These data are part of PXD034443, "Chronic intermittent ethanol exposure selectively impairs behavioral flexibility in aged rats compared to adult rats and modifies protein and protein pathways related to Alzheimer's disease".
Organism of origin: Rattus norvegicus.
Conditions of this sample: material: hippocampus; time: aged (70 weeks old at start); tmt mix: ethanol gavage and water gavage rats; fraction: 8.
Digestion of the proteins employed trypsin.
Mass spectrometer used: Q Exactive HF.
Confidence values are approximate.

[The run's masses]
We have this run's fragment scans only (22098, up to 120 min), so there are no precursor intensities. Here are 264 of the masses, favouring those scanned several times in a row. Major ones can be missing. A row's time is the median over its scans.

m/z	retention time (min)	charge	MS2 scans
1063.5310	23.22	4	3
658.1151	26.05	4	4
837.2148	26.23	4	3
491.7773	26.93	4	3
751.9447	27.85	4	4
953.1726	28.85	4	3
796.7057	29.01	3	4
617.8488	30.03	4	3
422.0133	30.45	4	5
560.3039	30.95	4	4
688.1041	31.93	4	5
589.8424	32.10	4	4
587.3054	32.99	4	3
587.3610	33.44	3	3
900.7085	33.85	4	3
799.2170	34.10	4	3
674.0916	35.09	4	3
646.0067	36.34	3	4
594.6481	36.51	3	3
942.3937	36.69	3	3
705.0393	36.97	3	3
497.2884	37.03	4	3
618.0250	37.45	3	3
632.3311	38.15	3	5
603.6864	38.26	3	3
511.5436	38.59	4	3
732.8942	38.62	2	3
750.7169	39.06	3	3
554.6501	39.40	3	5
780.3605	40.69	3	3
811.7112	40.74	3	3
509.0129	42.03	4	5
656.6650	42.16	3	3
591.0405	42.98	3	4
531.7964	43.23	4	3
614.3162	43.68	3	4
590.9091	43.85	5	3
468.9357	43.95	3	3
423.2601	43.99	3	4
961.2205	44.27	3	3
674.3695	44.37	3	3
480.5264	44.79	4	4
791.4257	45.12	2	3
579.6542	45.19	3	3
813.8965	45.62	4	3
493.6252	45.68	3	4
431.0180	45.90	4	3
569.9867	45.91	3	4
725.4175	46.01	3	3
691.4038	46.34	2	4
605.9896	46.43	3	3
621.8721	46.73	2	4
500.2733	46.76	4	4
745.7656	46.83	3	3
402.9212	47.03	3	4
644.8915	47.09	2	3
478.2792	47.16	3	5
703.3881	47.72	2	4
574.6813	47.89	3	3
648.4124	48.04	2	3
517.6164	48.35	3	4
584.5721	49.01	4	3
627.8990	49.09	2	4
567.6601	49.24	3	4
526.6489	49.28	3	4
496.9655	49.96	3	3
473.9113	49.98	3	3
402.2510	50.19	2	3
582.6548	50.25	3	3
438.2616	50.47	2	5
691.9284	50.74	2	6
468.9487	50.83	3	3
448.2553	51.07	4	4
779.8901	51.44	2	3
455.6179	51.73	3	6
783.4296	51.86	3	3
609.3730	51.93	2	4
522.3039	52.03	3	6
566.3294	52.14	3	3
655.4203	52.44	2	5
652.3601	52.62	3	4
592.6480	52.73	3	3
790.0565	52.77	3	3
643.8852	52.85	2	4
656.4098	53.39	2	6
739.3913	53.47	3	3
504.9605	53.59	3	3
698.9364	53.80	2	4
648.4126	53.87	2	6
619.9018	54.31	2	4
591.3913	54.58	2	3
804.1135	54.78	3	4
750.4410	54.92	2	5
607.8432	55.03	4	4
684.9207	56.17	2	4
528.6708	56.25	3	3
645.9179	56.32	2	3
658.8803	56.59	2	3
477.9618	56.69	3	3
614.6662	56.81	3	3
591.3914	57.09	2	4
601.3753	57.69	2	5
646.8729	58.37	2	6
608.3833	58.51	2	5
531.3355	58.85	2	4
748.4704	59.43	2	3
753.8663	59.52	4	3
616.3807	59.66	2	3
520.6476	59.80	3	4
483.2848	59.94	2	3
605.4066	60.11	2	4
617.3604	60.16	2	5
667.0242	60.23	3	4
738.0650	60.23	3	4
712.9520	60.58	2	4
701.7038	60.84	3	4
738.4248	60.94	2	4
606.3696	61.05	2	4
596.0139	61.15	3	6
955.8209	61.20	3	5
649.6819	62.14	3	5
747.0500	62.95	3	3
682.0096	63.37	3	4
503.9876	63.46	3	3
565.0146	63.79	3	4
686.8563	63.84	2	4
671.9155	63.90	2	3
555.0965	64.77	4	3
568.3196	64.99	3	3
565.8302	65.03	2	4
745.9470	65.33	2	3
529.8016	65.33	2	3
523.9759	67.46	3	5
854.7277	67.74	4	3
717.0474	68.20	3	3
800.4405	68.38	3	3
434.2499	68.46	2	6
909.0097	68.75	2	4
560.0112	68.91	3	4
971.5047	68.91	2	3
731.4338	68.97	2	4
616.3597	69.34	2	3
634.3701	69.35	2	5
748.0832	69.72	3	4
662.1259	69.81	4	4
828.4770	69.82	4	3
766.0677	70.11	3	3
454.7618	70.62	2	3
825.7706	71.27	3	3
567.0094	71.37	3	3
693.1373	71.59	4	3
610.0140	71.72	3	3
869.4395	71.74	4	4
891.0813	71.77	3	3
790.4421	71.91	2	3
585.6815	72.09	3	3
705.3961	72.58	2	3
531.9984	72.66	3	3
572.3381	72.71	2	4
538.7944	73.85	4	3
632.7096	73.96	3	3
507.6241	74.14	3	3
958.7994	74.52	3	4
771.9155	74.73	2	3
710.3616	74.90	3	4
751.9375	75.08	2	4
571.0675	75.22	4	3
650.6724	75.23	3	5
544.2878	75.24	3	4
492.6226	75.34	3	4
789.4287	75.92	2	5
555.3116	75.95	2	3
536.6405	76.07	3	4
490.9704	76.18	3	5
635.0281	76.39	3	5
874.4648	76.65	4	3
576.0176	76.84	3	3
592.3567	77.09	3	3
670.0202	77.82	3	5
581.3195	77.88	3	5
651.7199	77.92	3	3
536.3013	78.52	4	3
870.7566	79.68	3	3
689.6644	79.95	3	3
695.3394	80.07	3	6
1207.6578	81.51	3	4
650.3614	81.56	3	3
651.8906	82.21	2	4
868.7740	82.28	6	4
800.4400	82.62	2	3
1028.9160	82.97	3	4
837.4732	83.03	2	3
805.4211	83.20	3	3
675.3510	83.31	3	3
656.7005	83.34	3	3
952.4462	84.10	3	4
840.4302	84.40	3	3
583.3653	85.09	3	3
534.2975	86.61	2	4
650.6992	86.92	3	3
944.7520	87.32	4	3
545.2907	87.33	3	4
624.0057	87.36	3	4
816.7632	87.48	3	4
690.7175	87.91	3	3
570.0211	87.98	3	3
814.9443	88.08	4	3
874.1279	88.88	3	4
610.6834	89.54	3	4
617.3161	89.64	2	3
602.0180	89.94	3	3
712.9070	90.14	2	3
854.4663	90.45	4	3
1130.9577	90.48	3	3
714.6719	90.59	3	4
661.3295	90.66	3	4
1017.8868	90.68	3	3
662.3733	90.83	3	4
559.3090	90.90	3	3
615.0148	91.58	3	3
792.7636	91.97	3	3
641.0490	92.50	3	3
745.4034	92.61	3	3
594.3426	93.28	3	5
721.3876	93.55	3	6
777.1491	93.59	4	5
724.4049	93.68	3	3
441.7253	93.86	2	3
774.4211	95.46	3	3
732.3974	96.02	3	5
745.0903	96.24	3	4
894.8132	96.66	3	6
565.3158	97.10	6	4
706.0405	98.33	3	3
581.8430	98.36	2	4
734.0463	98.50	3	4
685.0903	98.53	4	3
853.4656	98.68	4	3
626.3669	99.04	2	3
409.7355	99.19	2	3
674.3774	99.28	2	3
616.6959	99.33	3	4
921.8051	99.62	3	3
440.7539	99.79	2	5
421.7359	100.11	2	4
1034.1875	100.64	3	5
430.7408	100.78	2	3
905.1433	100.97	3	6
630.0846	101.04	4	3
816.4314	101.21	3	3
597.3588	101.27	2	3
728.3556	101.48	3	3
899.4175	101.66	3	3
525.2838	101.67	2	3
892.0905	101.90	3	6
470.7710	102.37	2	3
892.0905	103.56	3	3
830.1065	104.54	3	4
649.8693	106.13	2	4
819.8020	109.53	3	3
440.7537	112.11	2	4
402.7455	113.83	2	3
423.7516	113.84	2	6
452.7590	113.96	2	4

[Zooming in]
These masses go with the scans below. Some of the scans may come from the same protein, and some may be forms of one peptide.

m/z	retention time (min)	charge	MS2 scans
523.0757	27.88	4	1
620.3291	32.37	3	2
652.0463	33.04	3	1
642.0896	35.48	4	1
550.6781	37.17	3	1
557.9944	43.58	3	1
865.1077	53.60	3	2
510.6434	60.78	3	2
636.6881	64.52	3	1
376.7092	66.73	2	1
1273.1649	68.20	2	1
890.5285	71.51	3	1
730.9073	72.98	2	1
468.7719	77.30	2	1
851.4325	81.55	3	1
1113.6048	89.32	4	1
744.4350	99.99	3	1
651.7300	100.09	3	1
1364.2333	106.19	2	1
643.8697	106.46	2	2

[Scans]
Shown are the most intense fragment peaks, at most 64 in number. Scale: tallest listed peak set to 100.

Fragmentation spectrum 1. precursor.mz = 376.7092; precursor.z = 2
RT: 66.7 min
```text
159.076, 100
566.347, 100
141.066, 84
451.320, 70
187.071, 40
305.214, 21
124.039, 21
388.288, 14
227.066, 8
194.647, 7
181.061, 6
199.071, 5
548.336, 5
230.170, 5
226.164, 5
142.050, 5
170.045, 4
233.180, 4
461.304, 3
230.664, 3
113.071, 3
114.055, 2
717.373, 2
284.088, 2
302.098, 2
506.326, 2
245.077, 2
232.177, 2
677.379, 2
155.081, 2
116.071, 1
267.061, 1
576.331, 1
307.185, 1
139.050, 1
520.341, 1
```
Matched peaks: none made
Top candidate: no confident match

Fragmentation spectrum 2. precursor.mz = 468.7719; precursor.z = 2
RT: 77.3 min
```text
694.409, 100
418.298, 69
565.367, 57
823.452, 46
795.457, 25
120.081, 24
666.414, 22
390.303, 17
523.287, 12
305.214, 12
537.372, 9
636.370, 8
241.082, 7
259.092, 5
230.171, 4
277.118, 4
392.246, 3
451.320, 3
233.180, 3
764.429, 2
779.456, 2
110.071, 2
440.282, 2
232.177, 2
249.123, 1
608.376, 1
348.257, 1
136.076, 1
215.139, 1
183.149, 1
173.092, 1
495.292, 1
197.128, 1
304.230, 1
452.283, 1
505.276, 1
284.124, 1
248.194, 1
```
Matched peaks: none made
Top candidate: no confident match

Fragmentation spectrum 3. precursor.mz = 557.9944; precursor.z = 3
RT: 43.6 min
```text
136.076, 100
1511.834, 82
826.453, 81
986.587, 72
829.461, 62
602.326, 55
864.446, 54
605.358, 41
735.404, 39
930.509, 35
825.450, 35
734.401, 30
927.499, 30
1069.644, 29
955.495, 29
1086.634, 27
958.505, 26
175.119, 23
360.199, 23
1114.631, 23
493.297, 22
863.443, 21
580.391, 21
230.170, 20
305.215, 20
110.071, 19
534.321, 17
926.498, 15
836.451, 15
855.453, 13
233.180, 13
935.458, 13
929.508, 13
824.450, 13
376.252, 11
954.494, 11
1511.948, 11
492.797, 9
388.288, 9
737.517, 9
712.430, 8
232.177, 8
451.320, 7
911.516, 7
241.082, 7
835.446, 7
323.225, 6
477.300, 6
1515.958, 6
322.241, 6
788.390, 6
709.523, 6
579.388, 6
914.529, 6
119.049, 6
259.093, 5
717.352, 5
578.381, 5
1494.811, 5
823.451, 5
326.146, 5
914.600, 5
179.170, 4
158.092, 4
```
Matched peaks: 175.12 is y1, 360.20 is y3, 602.33 is y5, 717.35 is y6, 788.39 is y7, 935.46 is y8, 737.52 is b1, 158.09 is y1-NH3, 709.52 is a1, 305.22 is whole tag
Top candidate: (+304.21)-K(+304.21)FADLEGQR (confidence 0.90)
Source protein: Neuron-specific vesicular protein calcyon (Caly, P58821)

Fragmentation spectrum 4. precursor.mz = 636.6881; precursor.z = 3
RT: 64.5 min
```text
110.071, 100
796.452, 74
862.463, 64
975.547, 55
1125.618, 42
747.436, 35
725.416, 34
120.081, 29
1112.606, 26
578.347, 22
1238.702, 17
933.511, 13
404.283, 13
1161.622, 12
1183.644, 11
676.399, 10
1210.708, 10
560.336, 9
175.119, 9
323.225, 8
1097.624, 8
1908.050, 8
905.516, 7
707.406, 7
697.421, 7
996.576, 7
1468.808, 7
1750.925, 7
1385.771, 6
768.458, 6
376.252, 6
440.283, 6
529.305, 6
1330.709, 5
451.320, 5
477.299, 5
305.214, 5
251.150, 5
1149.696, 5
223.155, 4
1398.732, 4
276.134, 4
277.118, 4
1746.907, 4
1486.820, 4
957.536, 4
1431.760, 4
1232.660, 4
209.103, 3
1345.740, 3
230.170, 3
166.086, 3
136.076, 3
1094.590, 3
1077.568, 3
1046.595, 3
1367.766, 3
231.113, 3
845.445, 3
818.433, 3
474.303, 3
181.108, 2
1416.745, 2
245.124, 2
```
Matched peaks: 175.12 is y1, 474.30 is y4, 676.40 is y6, 747.44 is y7, 862.46 is y8, 975.55 is y9, 1112.61 is y10, 1183.64 is y11, 1330.71 is y12, 1431.76 is y13, 376.25 is b1, 477.30 is b2, 578.35 is b3, 725.42 is b4, 796.45 is b5, 933.51 is b6, 1046.60 is b7, 1161.62 is b8, 1232.66 is b9, 245.12 is y2-NH3, 845.45 is y8-NH3, 957.54 is y9-H2O, 1094.59 is y10-H2O, 560.34 is b3-H2O, 707.41 is b4-H2O, 1416.75 is b11-H2O, 697.42 is a4, 768.46 is a5, 905.52 is a6, 1908.05 is parent, 181.11 is internal AH-CO, 209.10 is internal AH, 223.16 is internal HL-CO, 251.15 is internal HL, 110.07 is imm H, 120.08 is imm F, 305.21 is whole tag
Top candidate: (+304.21)-ATTFAHLDATTVLSR (confidence 0.99)
Source protein: ATP synthase F(1) complex catalytic subunit beta, mitochondrial (Atp5f1b, P10719)

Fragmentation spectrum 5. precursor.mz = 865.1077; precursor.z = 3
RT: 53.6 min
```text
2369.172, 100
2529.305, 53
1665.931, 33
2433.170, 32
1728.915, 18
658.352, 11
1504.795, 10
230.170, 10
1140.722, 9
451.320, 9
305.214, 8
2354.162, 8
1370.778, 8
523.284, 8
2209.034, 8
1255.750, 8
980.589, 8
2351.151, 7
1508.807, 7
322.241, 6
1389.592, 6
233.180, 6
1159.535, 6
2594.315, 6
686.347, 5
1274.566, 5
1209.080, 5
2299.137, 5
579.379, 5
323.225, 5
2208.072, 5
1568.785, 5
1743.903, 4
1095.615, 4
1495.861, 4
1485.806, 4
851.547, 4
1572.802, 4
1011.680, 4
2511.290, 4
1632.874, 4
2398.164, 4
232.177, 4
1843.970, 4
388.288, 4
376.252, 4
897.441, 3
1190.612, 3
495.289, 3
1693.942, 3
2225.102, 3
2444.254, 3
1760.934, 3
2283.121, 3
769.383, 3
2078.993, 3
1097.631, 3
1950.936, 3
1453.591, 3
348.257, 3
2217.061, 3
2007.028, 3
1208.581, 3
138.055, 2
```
Matched peaks: 451.32 is y1, 579.38 is y2, 1011.68 is y3, 1140.72 is y4, 1255.75 is y5, 1370.78 is y6, 1485.81 is y7, 1632.87 is y8, 1760.93 is y9, 523.28 is b1, 686.35 is b2, 1453.59 is b8, 1743.90 is y9-NH3, 1843.97 is y10-CH4SO, 2007.03 is y11-CH4SO, 769.38 is b3-CH4SO, 897.44 is b4-CH4SO, 1159.54 is b6-CH4SO, 1274.57 is b7-CH4SO, 1389.59 is b8-CH4SO, 1950.94 is b10-CH4SO, 2078.99 is b11-CH4SO, 495.29 is a1, 658.35 is a2, 305.21 is whole tag
Top candidate: (+304.21)-W(+31.99)YM(+15.99)QFDDDEK(+304.21)QK(+304.21) (confidence 0.90)
Source protein: AP-2 complex subunit sigma (Ap2s1, P62744)

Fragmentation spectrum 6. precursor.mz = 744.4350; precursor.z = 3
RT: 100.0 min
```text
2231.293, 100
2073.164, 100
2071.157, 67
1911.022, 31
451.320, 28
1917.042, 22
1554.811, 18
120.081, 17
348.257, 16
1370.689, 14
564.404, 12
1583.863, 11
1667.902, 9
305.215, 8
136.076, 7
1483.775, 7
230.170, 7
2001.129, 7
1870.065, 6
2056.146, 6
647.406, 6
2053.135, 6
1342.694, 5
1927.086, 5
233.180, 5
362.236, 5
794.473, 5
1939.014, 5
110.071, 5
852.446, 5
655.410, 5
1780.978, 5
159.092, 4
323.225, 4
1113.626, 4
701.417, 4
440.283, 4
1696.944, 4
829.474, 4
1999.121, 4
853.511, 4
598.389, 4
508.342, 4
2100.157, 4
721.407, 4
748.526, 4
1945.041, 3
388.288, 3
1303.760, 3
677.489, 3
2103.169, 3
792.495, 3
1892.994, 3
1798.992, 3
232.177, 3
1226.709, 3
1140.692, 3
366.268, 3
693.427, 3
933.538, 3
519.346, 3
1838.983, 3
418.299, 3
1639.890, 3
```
Matched peaks: 451.32 is y1, 564.40 is y2, 677.49 is y3, 748.53 is y4, 1140.69 is y7, 1303.76 is y8, 1870.07 is y13, 362.24 is b1, 701.42 is b4, 829.47 is b5, 1370.69 is b9, 1483.78 is b10, 1554.81 is b11, 1667.90 is b12, 1780.98 is b13, 1342.69 is a9, 1639.89 is a12, 2231.29 is parent, 136.08 is imm Y, 305.22 is whole tag
Top candidate: (+304.21)-GPIEQVYQEIAILK(+304.21), carrying a sodium ion in place of a proton (+21.982 Da) at an undetermined site (confidence 0.90)
Source protein: Calcium/calmodulin-dependent protein kinase kinase 2 (Camkk2, O88831)

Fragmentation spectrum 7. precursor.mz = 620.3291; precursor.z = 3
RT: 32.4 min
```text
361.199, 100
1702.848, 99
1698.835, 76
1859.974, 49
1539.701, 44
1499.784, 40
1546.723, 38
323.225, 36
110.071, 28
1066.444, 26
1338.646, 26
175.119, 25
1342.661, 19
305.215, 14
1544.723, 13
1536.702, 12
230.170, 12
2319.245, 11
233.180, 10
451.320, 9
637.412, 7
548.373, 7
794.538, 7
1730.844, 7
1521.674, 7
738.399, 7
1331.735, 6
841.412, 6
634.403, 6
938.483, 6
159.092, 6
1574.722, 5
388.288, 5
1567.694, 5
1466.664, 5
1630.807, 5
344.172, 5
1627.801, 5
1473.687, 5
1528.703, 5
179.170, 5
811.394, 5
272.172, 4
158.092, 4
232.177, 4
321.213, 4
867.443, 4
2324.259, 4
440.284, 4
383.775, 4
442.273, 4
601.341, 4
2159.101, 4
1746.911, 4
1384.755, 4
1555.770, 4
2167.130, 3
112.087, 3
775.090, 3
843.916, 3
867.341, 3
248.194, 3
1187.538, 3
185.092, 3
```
Matched peaks: 175.12 is y1, 361.20 is y2, 867.34 is y7, 794.54 is b2, 158.09 is y1-NH3, 344.17 is y2-NH3, 112.09 is imm R-NH3, 159.09 is imm W, 305.22 is whole tag
Top candidate: (+304.21)-GK(+304.21)PTSSGC(+57.02)DWR (confidence 0.90)
Source protein: Excitatory amino acid transporter 3 (Slc1a1, P51907)

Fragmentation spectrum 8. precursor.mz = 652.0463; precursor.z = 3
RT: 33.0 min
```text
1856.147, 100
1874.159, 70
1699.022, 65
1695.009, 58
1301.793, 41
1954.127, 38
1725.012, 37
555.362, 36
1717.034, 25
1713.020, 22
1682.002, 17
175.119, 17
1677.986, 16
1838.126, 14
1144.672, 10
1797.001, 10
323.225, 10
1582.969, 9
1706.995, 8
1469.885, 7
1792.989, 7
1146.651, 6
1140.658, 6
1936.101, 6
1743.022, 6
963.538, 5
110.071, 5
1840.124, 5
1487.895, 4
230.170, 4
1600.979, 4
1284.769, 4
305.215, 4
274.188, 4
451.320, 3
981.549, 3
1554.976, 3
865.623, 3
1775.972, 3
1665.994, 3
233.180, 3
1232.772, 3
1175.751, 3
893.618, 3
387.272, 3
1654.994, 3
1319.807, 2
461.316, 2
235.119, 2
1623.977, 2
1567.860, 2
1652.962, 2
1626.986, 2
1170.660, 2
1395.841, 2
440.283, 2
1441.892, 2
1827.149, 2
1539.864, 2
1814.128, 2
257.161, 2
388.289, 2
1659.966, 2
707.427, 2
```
Matched peaks: 175.12 is y1, 274.19 is y2, 387.27 is y3, 555.36 is y5, 461.32 is b1, 893.62 is b2, 1175.75 is b6, 1232.77 is b7, 1567.86 is b10, 257.16 is y2-NH3, 963.54 is y11-H3PO4, 1395.84 is y12-H3PO4, 1301.79 is b8-H3PO4, 1469.89 is b10-H3PO4, 1582.97 is b11-H3PO4, 865.62 is a2, 1539.86 is a10, 1954.13 is parent, 305.22 is whole tag
Top candidate: (+304.21)-RK(+304.21)PGAGGS(+79.97)PALVR (confidence 0.99)
Source protein: MAP7 domain-containing protein 1 (Map7d1, A0A8I5ZM56)

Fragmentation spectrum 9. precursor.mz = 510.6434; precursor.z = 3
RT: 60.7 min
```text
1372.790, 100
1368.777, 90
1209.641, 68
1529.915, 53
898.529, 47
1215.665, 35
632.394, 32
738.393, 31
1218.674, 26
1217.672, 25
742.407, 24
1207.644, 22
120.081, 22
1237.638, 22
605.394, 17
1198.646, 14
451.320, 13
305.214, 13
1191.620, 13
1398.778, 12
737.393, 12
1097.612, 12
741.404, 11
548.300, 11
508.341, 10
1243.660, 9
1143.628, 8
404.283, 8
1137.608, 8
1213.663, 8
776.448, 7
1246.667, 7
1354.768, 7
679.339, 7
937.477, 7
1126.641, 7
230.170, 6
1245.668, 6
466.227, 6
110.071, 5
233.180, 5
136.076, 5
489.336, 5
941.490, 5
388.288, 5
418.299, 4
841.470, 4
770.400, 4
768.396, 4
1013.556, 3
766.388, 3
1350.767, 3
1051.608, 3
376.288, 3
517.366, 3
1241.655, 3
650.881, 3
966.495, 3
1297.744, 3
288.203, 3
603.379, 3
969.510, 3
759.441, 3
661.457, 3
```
Matched peaks: none made
Top candidate: unassigned

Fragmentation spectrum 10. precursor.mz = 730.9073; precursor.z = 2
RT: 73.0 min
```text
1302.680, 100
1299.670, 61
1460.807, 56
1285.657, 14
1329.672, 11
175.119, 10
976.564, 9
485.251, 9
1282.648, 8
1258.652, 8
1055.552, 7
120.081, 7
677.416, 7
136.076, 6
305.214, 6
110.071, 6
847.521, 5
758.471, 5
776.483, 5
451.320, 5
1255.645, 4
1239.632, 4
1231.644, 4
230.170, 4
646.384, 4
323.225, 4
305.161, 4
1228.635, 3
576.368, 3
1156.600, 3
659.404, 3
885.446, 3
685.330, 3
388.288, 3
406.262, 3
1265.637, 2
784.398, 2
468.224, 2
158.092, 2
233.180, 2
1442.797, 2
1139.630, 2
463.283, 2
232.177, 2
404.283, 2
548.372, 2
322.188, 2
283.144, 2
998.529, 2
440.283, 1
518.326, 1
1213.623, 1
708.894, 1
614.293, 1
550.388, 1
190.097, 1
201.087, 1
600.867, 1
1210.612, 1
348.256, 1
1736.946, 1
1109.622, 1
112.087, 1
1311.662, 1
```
Matched peaks: 175.12 is y1, 322.19 is y2, 485.25 is y3, 614.29 is y4, 685.33 is y5, 784.40 is y6, 885.45 is y7, 998.53 is y8, 1055.55 is y9, 406.26 is b1, 463.28 is b2, 576.37 is b3, 677.42 is b4, 776.48 is b5, 847.52 is b6, 976.56 is b7, 1139.63 is b8, 158.09 is y1-NH3, 305.16 is y2-NH3, 468.22 is y3-NH3, 659.40 is b4-H2O, 758.47 is b5-H2O, 548.37 is a3, 1460.81 is parent, 112.09 is imm R-NH3, 120.08 is imm F, 136.08 is imm Y, 305.21 is whole tag
Top candidate: (+304.21)-TGLTVAEYFR (confidence 0.99)
Source protein: ATP synthase F(1) complex catalytic subunit beta, mitochondrial (Atp5f1b, P10719)

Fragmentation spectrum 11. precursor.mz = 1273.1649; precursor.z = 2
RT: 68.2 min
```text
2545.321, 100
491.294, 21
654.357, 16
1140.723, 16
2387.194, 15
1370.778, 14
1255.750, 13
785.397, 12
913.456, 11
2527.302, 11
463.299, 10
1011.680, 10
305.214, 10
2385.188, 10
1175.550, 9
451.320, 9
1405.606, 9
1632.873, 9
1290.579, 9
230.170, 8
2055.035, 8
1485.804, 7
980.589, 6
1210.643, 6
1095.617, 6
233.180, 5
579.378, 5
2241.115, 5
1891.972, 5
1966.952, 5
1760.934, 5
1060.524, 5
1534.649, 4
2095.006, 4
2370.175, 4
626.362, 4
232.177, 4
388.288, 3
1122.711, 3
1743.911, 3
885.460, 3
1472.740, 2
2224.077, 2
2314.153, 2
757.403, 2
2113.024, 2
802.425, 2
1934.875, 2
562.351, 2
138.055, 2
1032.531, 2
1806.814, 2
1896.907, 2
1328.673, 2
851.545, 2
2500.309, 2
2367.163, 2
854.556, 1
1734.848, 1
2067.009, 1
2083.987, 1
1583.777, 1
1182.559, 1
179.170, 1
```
Compared with scan 5, the neutral mass is about 47.99 Da lighter. The peaks in common include that scan's y2, y3, y4, y5, y6, y7, y8 and y9. Shifted by that mass: that scan's b8 to 1405.61.
Matched peaks: 451.32 is y1, 579.38 is y2, 1011.68 is y3, 1140.72 is y4, 1255.75 is y5, 1370.78 is y6, 1485.80 is y7, 1632.87 is y8, 1760.93 is y9, 1891.97 is y10, 2055.04 is y11, 491.29 is b1, 654.36 is b2, 785.40 is b3, 913.46 is b4, 1060.52 is b5, 1175.55 is b6, 1290.58 is b7, 1405.61 is b8, 1534.65 is b9, 1966.95 is b10, 2095.01 is b11, 562.35 is y2-NH3, 1122.71 is y4-H2O, 1743.91 is y9-NH3, 463.30 is a1, 626.36 is a2, 757.40 is a3, 885.46 is a4, 1032.53 is a5, 2067.01 is a11, 2545.32 is parent, 305.21 is whole tag
Top candidate: (+304.21)-WYMQFDDDEK(+304.21)QK(+304.21) (confidence 0.99)
Source protein: AP-2 complex subunit sigma (Ap2s1, P62744)

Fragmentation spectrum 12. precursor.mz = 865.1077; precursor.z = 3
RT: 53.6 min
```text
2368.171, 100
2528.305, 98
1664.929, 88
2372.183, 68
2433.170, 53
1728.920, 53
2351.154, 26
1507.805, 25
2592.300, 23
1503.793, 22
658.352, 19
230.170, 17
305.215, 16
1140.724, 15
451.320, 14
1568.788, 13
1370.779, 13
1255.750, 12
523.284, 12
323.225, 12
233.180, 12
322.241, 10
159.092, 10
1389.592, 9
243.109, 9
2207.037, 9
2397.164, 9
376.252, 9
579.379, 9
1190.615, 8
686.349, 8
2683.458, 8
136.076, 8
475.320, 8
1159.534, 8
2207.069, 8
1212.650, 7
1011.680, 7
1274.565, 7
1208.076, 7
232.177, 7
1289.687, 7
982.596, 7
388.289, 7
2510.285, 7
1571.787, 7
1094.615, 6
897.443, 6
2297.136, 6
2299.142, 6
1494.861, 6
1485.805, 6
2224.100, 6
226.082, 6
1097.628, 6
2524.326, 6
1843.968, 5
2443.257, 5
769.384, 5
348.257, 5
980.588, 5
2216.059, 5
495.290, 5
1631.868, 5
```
Matched peaks: 451.32 is y1, 579.38 is y2, 1011.68 is y3, 1140.72 is y4, 1255.75 is y5, 1370.78 is y6, 1485.81 is y7, 523.28 is b1, 686.35 is b2, 1843.97 is y10-CH4SO, 769.38 is b3-CH4SO, 897.44 is b4-CH4SO, 1159.53 is b6-CH4SO, 1274.57 is b7-CH4SO, 1389.59 is b8-CH4SO, 495.29 is a1, 658.35 is a2, 136.08 is imm Y, 159.09 is imm W, 305.22 is whole tag
Top candidate: (+304.21)-W(+31.99)YM(+15.99)QFDDDEK(+304.21)QK(+304.21) (confidence 0.40) or other (confidence 0.60)
Source protein: AP-2 complex subunit sigma (Ap2s1, P62744), if the peptide is right

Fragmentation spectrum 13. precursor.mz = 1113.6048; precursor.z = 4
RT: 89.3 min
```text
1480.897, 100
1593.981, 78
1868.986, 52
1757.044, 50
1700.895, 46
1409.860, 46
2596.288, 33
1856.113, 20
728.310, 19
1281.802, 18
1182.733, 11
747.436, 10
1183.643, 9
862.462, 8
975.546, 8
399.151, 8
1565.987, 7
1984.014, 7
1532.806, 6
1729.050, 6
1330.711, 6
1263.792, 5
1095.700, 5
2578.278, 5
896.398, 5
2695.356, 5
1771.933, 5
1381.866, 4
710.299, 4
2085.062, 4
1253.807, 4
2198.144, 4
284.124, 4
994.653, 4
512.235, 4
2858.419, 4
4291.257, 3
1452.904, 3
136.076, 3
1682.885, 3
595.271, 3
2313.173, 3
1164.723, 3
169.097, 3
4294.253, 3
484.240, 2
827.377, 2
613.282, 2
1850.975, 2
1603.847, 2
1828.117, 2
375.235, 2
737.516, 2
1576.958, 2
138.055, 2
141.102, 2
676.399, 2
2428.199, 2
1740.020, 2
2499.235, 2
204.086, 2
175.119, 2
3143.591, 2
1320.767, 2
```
Compared with scan 4, this peptide measures about 2543.35 Da heavier. The peaks in common include that scan's y1, y6, y7, y8, y9, y11 and y12.
Matched peaks: 175.12 is y1, 375.24 is y3, 676.40 is y6, 747.44 is y7, 862.46 is y8, 975.55 is y9, 1183.64 is y11, 1330.71 is y12, 1532.81 is y14, 1603.85 is y15, 1700.90 is y16, 1771.93 is y17, 1868.99 is y18, 1984.01 is y19, 2085.06 is y20, 2198.14 is y21, 2313.17 is y22, 2428.20 is y23, 2499.24 is y24, 2596.29 is y25, 2695.36 is y26, 2858.42 is y27, 737.52 is b1, 994.65 is b4, 1095.70 is b5, 1182.73 is b6, 1281.80 is b7, 1409.86 is b8, 1480.90 is b9, 1593.98 is b10, 1757.04 is b11, 1856.11 is b12, 1682.89 is y16-H2O, 1850.98 is y18-H2O, 2578.28 is y25-H2O, 1164.72 is b6-H2O, 1263.79 is b7-H2O, 1576.96 is b10-NH3, 1740.02 is b11-NH3, 1253.81 is a7, 1381.87 is a8, 1452.90 is a9, 1565.99 is a10, 1729.05 is a11, 1828.12 is a12, 141.10 is internal PA-CO, 169.10 is internal PA, 284.12 is internal PAD, 399.15 is internal PADD, 512.24 is internal PADDL, 613.28 is internal PADDLT, 136.08 is imm Y
Top candidate: (+304.21)-K(+304.21)GSITSVQAIYVPADDLTDPAPATTFAHLDATTVLSR (confidence 0.99)
Source protein: ATP synthase F(1) complex catalytic subunit beta, mitochondrial (Atp5f1b, P10719)

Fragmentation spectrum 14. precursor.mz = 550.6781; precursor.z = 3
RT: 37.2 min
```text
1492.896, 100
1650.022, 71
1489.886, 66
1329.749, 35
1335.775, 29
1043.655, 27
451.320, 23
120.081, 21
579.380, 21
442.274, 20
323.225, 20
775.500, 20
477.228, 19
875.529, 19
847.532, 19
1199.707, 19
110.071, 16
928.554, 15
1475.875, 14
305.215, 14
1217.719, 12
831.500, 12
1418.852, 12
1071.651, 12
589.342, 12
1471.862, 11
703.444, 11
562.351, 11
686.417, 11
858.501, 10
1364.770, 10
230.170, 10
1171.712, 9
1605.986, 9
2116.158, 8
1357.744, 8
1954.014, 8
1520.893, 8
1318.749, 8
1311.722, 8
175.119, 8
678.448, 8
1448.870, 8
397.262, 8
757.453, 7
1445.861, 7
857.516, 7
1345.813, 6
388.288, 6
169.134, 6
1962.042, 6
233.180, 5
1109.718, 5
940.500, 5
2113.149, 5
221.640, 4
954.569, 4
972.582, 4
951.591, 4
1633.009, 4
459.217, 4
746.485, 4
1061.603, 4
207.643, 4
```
Matched peaks: 451.32 is y1, 579.38 is y2, 678.45 is y3, 775.50 is y4, 703.44 is b3, 875.53 is b5, 972.58 is b6, 1071.65 is b7, 1199.71 is b8, 562.35 is y2-NH3, 1171.71 is y8-H2O, 686.42 is b3-NH3, 757.45 is b4-NH3, 857.52 is b5-H2O, 858.50 is b5-NH3, 954.57 is b6-H2O, 847.53 is a5, 1043.66 is a7, 1650.02 is parent, 305.22 is whole tag
Top candidate: (+304.21)-RLEATPVQK(+304.21) (confidence 0.99)
Source protein: MAP7 domain-containing protein 1 (Map7d1, A0A8I5ZM56)

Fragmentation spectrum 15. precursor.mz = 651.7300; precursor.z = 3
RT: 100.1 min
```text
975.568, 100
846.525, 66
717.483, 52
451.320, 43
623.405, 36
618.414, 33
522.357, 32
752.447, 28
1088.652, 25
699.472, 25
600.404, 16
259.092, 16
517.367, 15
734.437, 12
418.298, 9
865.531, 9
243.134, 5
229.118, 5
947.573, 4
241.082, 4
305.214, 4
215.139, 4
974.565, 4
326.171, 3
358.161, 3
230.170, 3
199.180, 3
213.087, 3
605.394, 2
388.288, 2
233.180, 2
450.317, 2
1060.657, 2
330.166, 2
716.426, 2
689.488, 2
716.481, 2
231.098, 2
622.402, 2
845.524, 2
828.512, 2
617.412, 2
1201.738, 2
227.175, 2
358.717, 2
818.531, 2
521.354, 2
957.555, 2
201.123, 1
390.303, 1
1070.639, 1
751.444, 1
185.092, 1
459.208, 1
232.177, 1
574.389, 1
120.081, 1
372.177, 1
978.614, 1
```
Matched peaks: 451.32 is y1, 522.36 is y2, 623.41 is y3, 752.45 is y4, 865.53 is y5, 978.61 is y6, 418.30 is b1, 517.37 is b2, 618.41 is b3, 717.48 is b4, 846.53 is b5, 975.57 is b6, 1088.65 is b7, 1201.74 is b8, 605.39 is y3-H2O, 734.44 is y4-H2O, 600.40 is b3-H2O, 699.47 is b4-H2O, 828.51 is b5-H2O, 957.56 is b6-H2O, 1070.64 is b7-H2O, 390.30 is a1, 689.49 is a4, 818.53 is a5, 947.57 is a6, 1060.66 is a7, 199.18 is internal LL-CO, 201.12 is internal VT, 213.09 is internal ET-H2O, 215.14 is internal EL-CO, 227.18 is internal LL, 229.12 is internal VE, 231.10 is internal ET, 241.08 is internal EE-H2O, 243.13 is internal EL, 259.09 is internal EE, 330.17 is internal TVE, 358.16 is internal VEE, 372.18 is internal EEL, 459.21 is internal TVEE, 305.21 is whole tag
Top candidate: (+304.21)-LVTVEELLETAK(+304.21) (confidence 0.99)
Source protein: T-complex 11 like 1 (Tcp11l1, A0A8I5ZPS2)

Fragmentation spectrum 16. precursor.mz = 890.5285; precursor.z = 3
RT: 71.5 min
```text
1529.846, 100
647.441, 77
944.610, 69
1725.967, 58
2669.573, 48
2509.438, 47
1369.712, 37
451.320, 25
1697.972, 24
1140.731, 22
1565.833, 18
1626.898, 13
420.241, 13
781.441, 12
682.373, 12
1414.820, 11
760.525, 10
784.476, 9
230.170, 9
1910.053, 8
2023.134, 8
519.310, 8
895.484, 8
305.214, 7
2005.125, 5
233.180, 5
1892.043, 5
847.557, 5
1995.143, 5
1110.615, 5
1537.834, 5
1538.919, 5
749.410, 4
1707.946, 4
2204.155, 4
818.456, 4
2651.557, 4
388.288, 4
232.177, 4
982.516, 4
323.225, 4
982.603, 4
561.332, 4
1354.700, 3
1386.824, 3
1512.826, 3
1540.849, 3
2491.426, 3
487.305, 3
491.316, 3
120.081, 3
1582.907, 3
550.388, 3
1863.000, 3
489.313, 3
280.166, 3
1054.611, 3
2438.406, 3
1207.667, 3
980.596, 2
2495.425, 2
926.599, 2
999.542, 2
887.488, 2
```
Matched peaks: 451.32 is y1, 550.39 is y2, 647.44 is y3, 760.53 is y4, 847.56 is y5, 944.61 is y6, 1140.73 is y8, 420.24 is b1, 519.31 is b2, 682.37 is b3, 781.44 is b4, 895.48 is b5, 982.52 is b6, 1414.82 is b7, 1529.85 is b8, 1626.90 is b9, 1725.97 is b10, 1910.05 is b12, 2023.13 is b13, 926.60 is y6-H2O, 1512.83 is b8-NH3, 1707.95 is b10-H2O, 1892.04 is b12-H2O, 2005.13 is b13-H2O, 491.32 is a2, 1386.82 is a7, 1697.97 is a10, 1995.14 is a13, 2669.57 is parent, 749.41 is internal NSK(+304.21)D, 305.21 is whole tag
Top candidate: (+304.21)-DVYVNSK(+304.21)DPVPSLPVK(+304.21) (confidence 0.99)
Source protein: NADH dehydrogenase [ubiquinone] 1 alpha subcomplex assembly factor 4 (Ndufaf4, Q9NQR8)

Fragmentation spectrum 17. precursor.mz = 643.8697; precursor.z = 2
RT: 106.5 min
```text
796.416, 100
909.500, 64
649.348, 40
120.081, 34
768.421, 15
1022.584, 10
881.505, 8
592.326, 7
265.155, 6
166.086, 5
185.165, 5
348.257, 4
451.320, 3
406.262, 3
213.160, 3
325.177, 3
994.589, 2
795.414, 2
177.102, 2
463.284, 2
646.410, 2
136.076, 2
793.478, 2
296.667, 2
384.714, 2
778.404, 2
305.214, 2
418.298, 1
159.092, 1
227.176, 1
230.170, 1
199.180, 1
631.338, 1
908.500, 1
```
Matched peaks: 166.09 is y1, 265.16 is y2, 406.26 is b1, 463.28 is b2, 592.33 is b3, 649.35 is b4, 796.42 is b5, 909.50 is b6, 1022.58 is b7, 631.34 is b4-H2O, 778.40 is b5-H2O, 768.42 is a5, 881.51 is a6, 994.59 is a7, 185.17 is internal LV-CO, 199.18 is internal LL-CO, 213.16 is internal LV, 227.18 is internal LL, 120.08 is imm F, 305.21 is whole tag
Top candidate: (+304.21)-TGEGFLLVF (confidence 0.99)
Source protein: RCG40097 (Rras2, F7ESH4)

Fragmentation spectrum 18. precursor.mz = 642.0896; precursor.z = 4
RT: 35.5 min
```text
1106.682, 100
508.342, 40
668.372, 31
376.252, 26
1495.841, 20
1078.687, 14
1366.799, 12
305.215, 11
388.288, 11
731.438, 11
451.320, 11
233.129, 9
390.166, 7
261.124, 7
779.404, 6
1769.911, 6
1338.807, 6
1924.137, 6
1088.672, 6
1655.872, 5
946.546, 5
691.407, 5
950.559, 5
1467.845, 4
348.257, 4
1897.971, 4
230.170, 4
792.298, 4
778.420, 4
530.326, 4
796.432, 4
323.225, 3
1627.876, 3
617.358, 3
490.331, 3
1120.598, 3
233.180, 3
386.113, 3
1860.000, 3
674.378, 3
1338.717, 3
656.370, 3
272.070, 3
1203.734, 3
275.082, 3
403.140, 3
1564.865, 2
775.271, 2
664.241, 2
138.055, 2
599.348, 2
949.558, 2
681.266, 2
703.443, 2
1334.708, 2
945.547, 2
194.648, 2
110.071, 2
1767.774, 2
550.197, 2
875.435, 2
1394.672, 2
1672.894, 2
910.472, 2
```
Matched peaks: 451.32 is y1, 508.34 is y2, 668.37 is y3, 796.43 is y4, 910.47 is y5, 376.25 is b1, 530.33 is b3, 617.36 is b4, 674.38 is b5, 1106.68 is b6, 1203.73 is b7, 1366.80 is b8, 1495.84 is b9, 1655.87 is b10, 1769.91 is b11, 1897.97 is b12, 490.33 is y2-H2O, 778.42 is y4-H2O, 779.40 is y4-NH3, 599.35 is b4-H2O, 656.37 is b5-H2O, 1088.67 is b6-H2O, 348.26 is a1, 1078.69 is a6, 1338.81 is a8, 1467.85 is a9, 1627.88 is a10, 233.13 is internal PY-CO, 261.12 is internal PY, 275.08 is internal C(+57.02)N, 390.17 is internal PYE, 403.14 is internal C(+57.02)NQ, 550.20 is internal PYEC(+57.02), 664.24 is internal PYEC(+57.02)N, 731.44 is internal PGSGK(+304.21), 792.30 is internal PYEC(+57.02)NQ, 305.22 is whole tag
Top candidate: (+304.21)-APGSGK(+304.21)PYEC(+57.02)NQC(+57.02)GK(+304.21) (confidence 0.99)
Source protein: Zinc finger protein 37 (Zfp37, O88553)

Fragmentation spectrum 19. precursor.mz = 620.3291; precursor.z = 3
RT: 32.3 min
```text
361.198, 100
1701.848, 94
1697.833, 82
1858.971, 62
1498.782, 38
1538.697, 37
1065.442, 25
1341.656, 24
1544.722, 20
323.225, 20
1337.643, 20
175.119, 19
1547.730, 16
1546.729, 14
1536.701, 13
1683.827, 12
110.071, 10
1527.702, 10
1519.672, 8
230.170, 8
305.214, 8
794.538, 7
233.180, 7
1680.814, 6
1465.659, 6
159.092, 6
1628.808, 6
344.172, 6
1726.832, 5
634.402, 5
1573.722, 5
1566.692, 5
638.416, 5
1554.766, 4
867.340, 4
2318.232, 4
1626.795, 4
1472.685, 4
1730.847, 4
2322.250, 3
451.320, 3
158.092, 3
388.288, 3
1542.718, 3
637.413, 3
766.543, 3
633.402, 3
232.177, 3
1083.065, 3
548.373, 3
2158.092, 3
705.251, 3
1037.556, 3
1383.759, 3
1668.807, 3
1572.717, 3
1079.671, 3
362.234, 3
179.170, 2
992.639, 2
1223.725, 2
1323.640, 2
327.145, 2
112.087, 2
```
Same precursor as scan 7 and at about the same time. Shared peaks include scan 7's b2, y1, y2 and y7.
Matched peaks: 175.12 is y1, 361.20 is y2, 867.34 is y7, 1065.44 is y9, 362.23 is b1, 794.54 is b2, 992.64 is b4, 1079.67 is b5, 1223.73 is b7, 1383.76 is b8, 1498.78 is b9, 158.09 is y1-NH3, 344.17 is y2-NH3, 766.54 is a2, 1858.97 is parent, 112.09 is imm R-NH3, 159.09 is imm W, 305.21 is whole tag
Top candidate: (+304.21)-GK(+304.21)PTSSGC(+57.02)DWR (confidence 0.99)
Source protein: Excitatory amino acid transporter 3 (Slc1a1, P51907)

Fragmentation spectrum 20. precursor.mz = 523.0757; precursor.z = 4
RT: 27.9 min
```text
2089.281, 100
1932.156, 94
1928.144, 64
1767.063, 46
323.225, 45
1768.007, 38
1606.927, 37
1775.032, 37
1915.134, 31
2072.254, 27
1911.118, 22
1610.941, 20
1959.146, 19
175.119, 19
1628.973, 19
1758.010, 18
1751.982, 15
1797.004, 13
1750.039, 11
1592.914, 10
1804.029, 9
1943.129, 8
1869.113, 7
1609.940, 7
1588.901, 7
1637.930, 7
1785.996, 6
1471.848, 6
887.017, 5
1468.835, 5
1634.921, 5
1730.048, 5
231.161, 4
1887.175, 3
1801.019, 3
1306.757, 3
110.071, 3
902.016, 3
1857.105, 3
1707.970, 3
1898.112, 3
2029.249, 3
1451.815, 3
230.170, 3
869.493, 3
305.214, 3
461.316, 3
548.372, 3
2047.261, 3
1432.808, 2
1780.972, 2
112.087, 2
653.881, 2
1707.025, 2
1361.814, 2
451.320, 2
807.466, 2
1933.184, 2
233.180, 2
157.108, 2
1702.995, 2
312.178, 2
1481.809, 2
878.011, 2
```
Matched peaks: none made
Top candidate: none found

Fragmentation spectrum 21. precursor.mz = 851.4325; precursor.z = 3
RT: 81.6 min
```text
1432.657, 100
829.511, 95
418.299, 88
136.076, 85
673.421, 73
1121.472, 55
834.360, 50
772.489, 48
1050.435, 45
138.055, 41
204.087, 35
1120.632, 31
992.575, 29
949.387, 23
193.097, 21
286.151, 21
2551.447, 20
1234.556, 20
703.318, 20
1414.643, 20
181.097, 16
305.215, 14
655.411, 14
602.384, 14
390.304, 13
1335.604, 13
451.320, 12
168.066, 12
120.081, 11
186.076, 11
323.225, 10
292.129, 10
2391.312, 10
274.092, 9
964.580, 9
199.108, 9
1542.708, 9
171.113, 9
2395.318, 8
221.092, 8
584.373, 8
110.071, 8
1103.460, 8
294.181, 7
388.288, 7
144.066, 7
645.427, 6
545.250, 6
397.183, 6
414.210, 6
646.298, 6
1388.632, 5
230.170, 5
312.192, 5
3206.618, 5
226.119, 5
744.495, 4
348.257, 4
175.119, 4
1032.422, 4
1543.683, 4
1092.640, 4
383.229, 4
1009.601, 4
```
Matched peaks: 175.12 is y1, 286.15 is y2, 414.21 is y3, 545.25 is y4, 646.30 is y5, 703.32 is y6, 834.36 is y7, 949.39 is y8, 1050.44 is y9, 1121.47 is y10, 1234.56 is y11, 1335.60 is y12, 1432.66 is y13, 418.30 is b1, 602.38 is b3, 673.42 is b4, 772.49 is b5, 829.51 is b6, 992.58 is b7, 1120.63 is b8, 397.18 is y3-NH3, 1032.42 is y9-H2O, 1103.46 is y10-H2O, 1414.64 is y13-H2O, 1542.71 is y14-H2O, 1543.68 is y14-NH3, 584.37 is b3-H2O, 655.41 is b4-H2O, 390.30 is a1, 645.43 is a4, 744.50 is a5, 964.58 is a7, 1092.64 is a8, 171.11 is internal AV, 181.10 is internal PT-H2O, 193.10 is internal GY-CO, 199.11 is internal PT, 221.09 is internal GY, 226.12 is internal QP, 292.13 is internal YQ, 294.18 is internal PTL-H2O, 312.19 is internal PTL, 383.23 is internal PTLA, 136.08 is imm Y, 305.22 is whole tag
Top candidate: (+304.21)-IPSAVGYQPTLATDMGTMQE(-18.01)R (confidence 0.90)
Source protein: ATP synthase F(1) complex catalytic subunit beta, mitochondrial (Atp5f1b, P10719)

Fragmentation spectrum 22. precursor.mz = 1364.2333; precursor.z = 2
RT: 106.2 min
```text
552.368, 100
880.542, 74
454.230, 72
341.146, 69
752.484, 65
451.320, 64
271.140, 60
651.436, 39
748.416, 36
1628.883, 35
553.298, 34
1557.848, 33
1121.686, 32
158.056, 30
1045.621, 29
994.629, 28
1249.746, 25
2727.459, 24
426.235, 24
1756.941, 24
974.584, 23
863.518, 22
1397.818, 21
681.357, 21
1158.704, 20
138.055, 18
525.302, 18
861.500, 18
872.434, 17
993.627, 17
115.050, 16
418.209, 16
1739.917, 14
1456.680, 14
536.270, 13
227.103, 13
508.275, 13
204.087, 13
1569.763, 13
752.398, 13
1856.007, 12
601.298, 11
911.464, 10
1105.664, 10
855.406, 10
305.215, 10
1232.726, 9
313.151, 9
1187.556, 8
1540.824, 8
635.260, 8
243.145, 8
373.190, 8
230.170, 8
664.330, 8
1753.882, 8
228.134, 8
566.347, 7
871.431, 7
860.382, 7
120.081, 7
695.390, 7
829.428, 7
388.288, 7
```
Matched peaks: 451.32 is y1, 566.35 is y2, 695.39 is y3, 911.46 is y5, 1456.68 is y10, 1569.76 is y11, 1753.88 is y13, 748.42 is b4, 861.50 is b5, 974.58 is b6, 1045.62 is b7, 1158.70 is b8, 1557.85 is b12-NH3, 2727.46 is parent, 305.22 is whole tag
Top candidate: (+304.21)-SLQDIIAILGMDELSEEDK(+304.21) (confidence 0.99)
Source protein: ATP synthase F(1) complex catalytic subunit beta, mitochondrial (Atp5f1b, P10719)

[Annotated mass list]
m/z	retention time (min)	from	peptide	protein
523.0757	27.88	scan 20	no label	-
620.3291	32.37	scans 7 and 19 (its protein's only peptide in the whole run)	(+304.21)-GK(+304.21)PTSSGC(+57.02)DWR	Slc1a1 (rests on one peptide)
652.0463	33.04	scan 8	(+304.21)-RK(+304.21)PGAGGS(+79.97)PALVR	Map7d1
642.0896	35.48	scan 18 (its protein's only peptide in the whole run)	(+304.21)-APGSGK(+304.21)PYEC(+57.02)NQC(+57.02)GK(+304.21)	Zfp37 (rests on one peptide)
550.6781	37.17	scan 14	(+304.21)-RLEATPVQK(+304.21)	Map7d1
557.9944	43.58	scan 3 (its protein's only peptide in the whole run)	(+304.21)-K(+304.21)FADLEGQR	Caly (rests on one peptide)
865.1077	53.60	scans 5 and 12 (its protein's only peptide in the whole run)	(+304.21)-W(+31.99)YM(+15.99)QFDDDEK(+304.21)QK(+304.21)	Ap2s1 (rests on one peptide)
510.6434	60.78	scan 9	no label	-
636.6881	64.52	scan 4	(+304.21)-ATTFAHLDATTVLSR	Atp5f1b
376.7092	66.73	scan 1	no label	-
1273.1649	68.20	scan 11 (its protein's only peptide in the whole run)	(+304.21)-WYMQFDDDEK(+304.21)QK(+304.21)	Ap2s1 (rests on one peptide)
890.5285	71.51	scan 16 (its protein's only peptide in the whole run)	(+304.21)-DVYVNSK(+304.21)DPVPSLPVK(+304.21)	Ndufaf4 (rests on one peptide)
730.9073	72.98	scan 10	(+304.21)-TGLTVAEYFR	Atp5f1b
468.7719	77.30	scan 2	no label	-
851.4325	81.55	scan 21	(+304.21)-IPSAVGYQPTLATDMGTMQE(-18.01)R	Atp5f1b
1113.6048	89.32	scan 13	(+304.21)-K(+304.21)GSITSVQAIYVPADDLTDPAPATTFAHLDATTVLSR	Atp5f1b
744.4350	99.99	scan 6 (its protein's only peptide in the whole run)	(+304.21)-GPIEQVYQEIAILK(+304.21) plus a sodium ion in place of a proton (+21.982 Da), site not determined	Camkk2 (rests on one peptide)
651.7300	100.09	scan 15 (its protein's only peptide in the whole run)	(+304.21)-LVTVEELLETAK(+304.21)	Tcp11l1 (rests on one peptide)
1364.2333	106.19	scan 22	(+304.21)-SLQDIIAILGMDELSEEDK(+304.21)	Atp5f1b
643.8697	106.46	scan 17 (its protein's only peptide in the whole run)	(+304.21)-TGEGFLLVF	Rras2 (rests on one peptide)

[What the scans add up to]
- Scans 4, 10, 13, 21 and 22: 5 peptides of ATP synthase F(1) complex catalytic subunit beta, mitochondrial (Atp5f1b, P10719). These scans cover residues 285-294, 325-345, 351-387 and 433-451 of its 529 residues.
- Scans 8 and 14: 2 peptides of MAP7 domain-containing protein 1 (Map7d1, A0A8I5ZM56). These scans cover residues 394-406 and 408-416 of its 849 residues.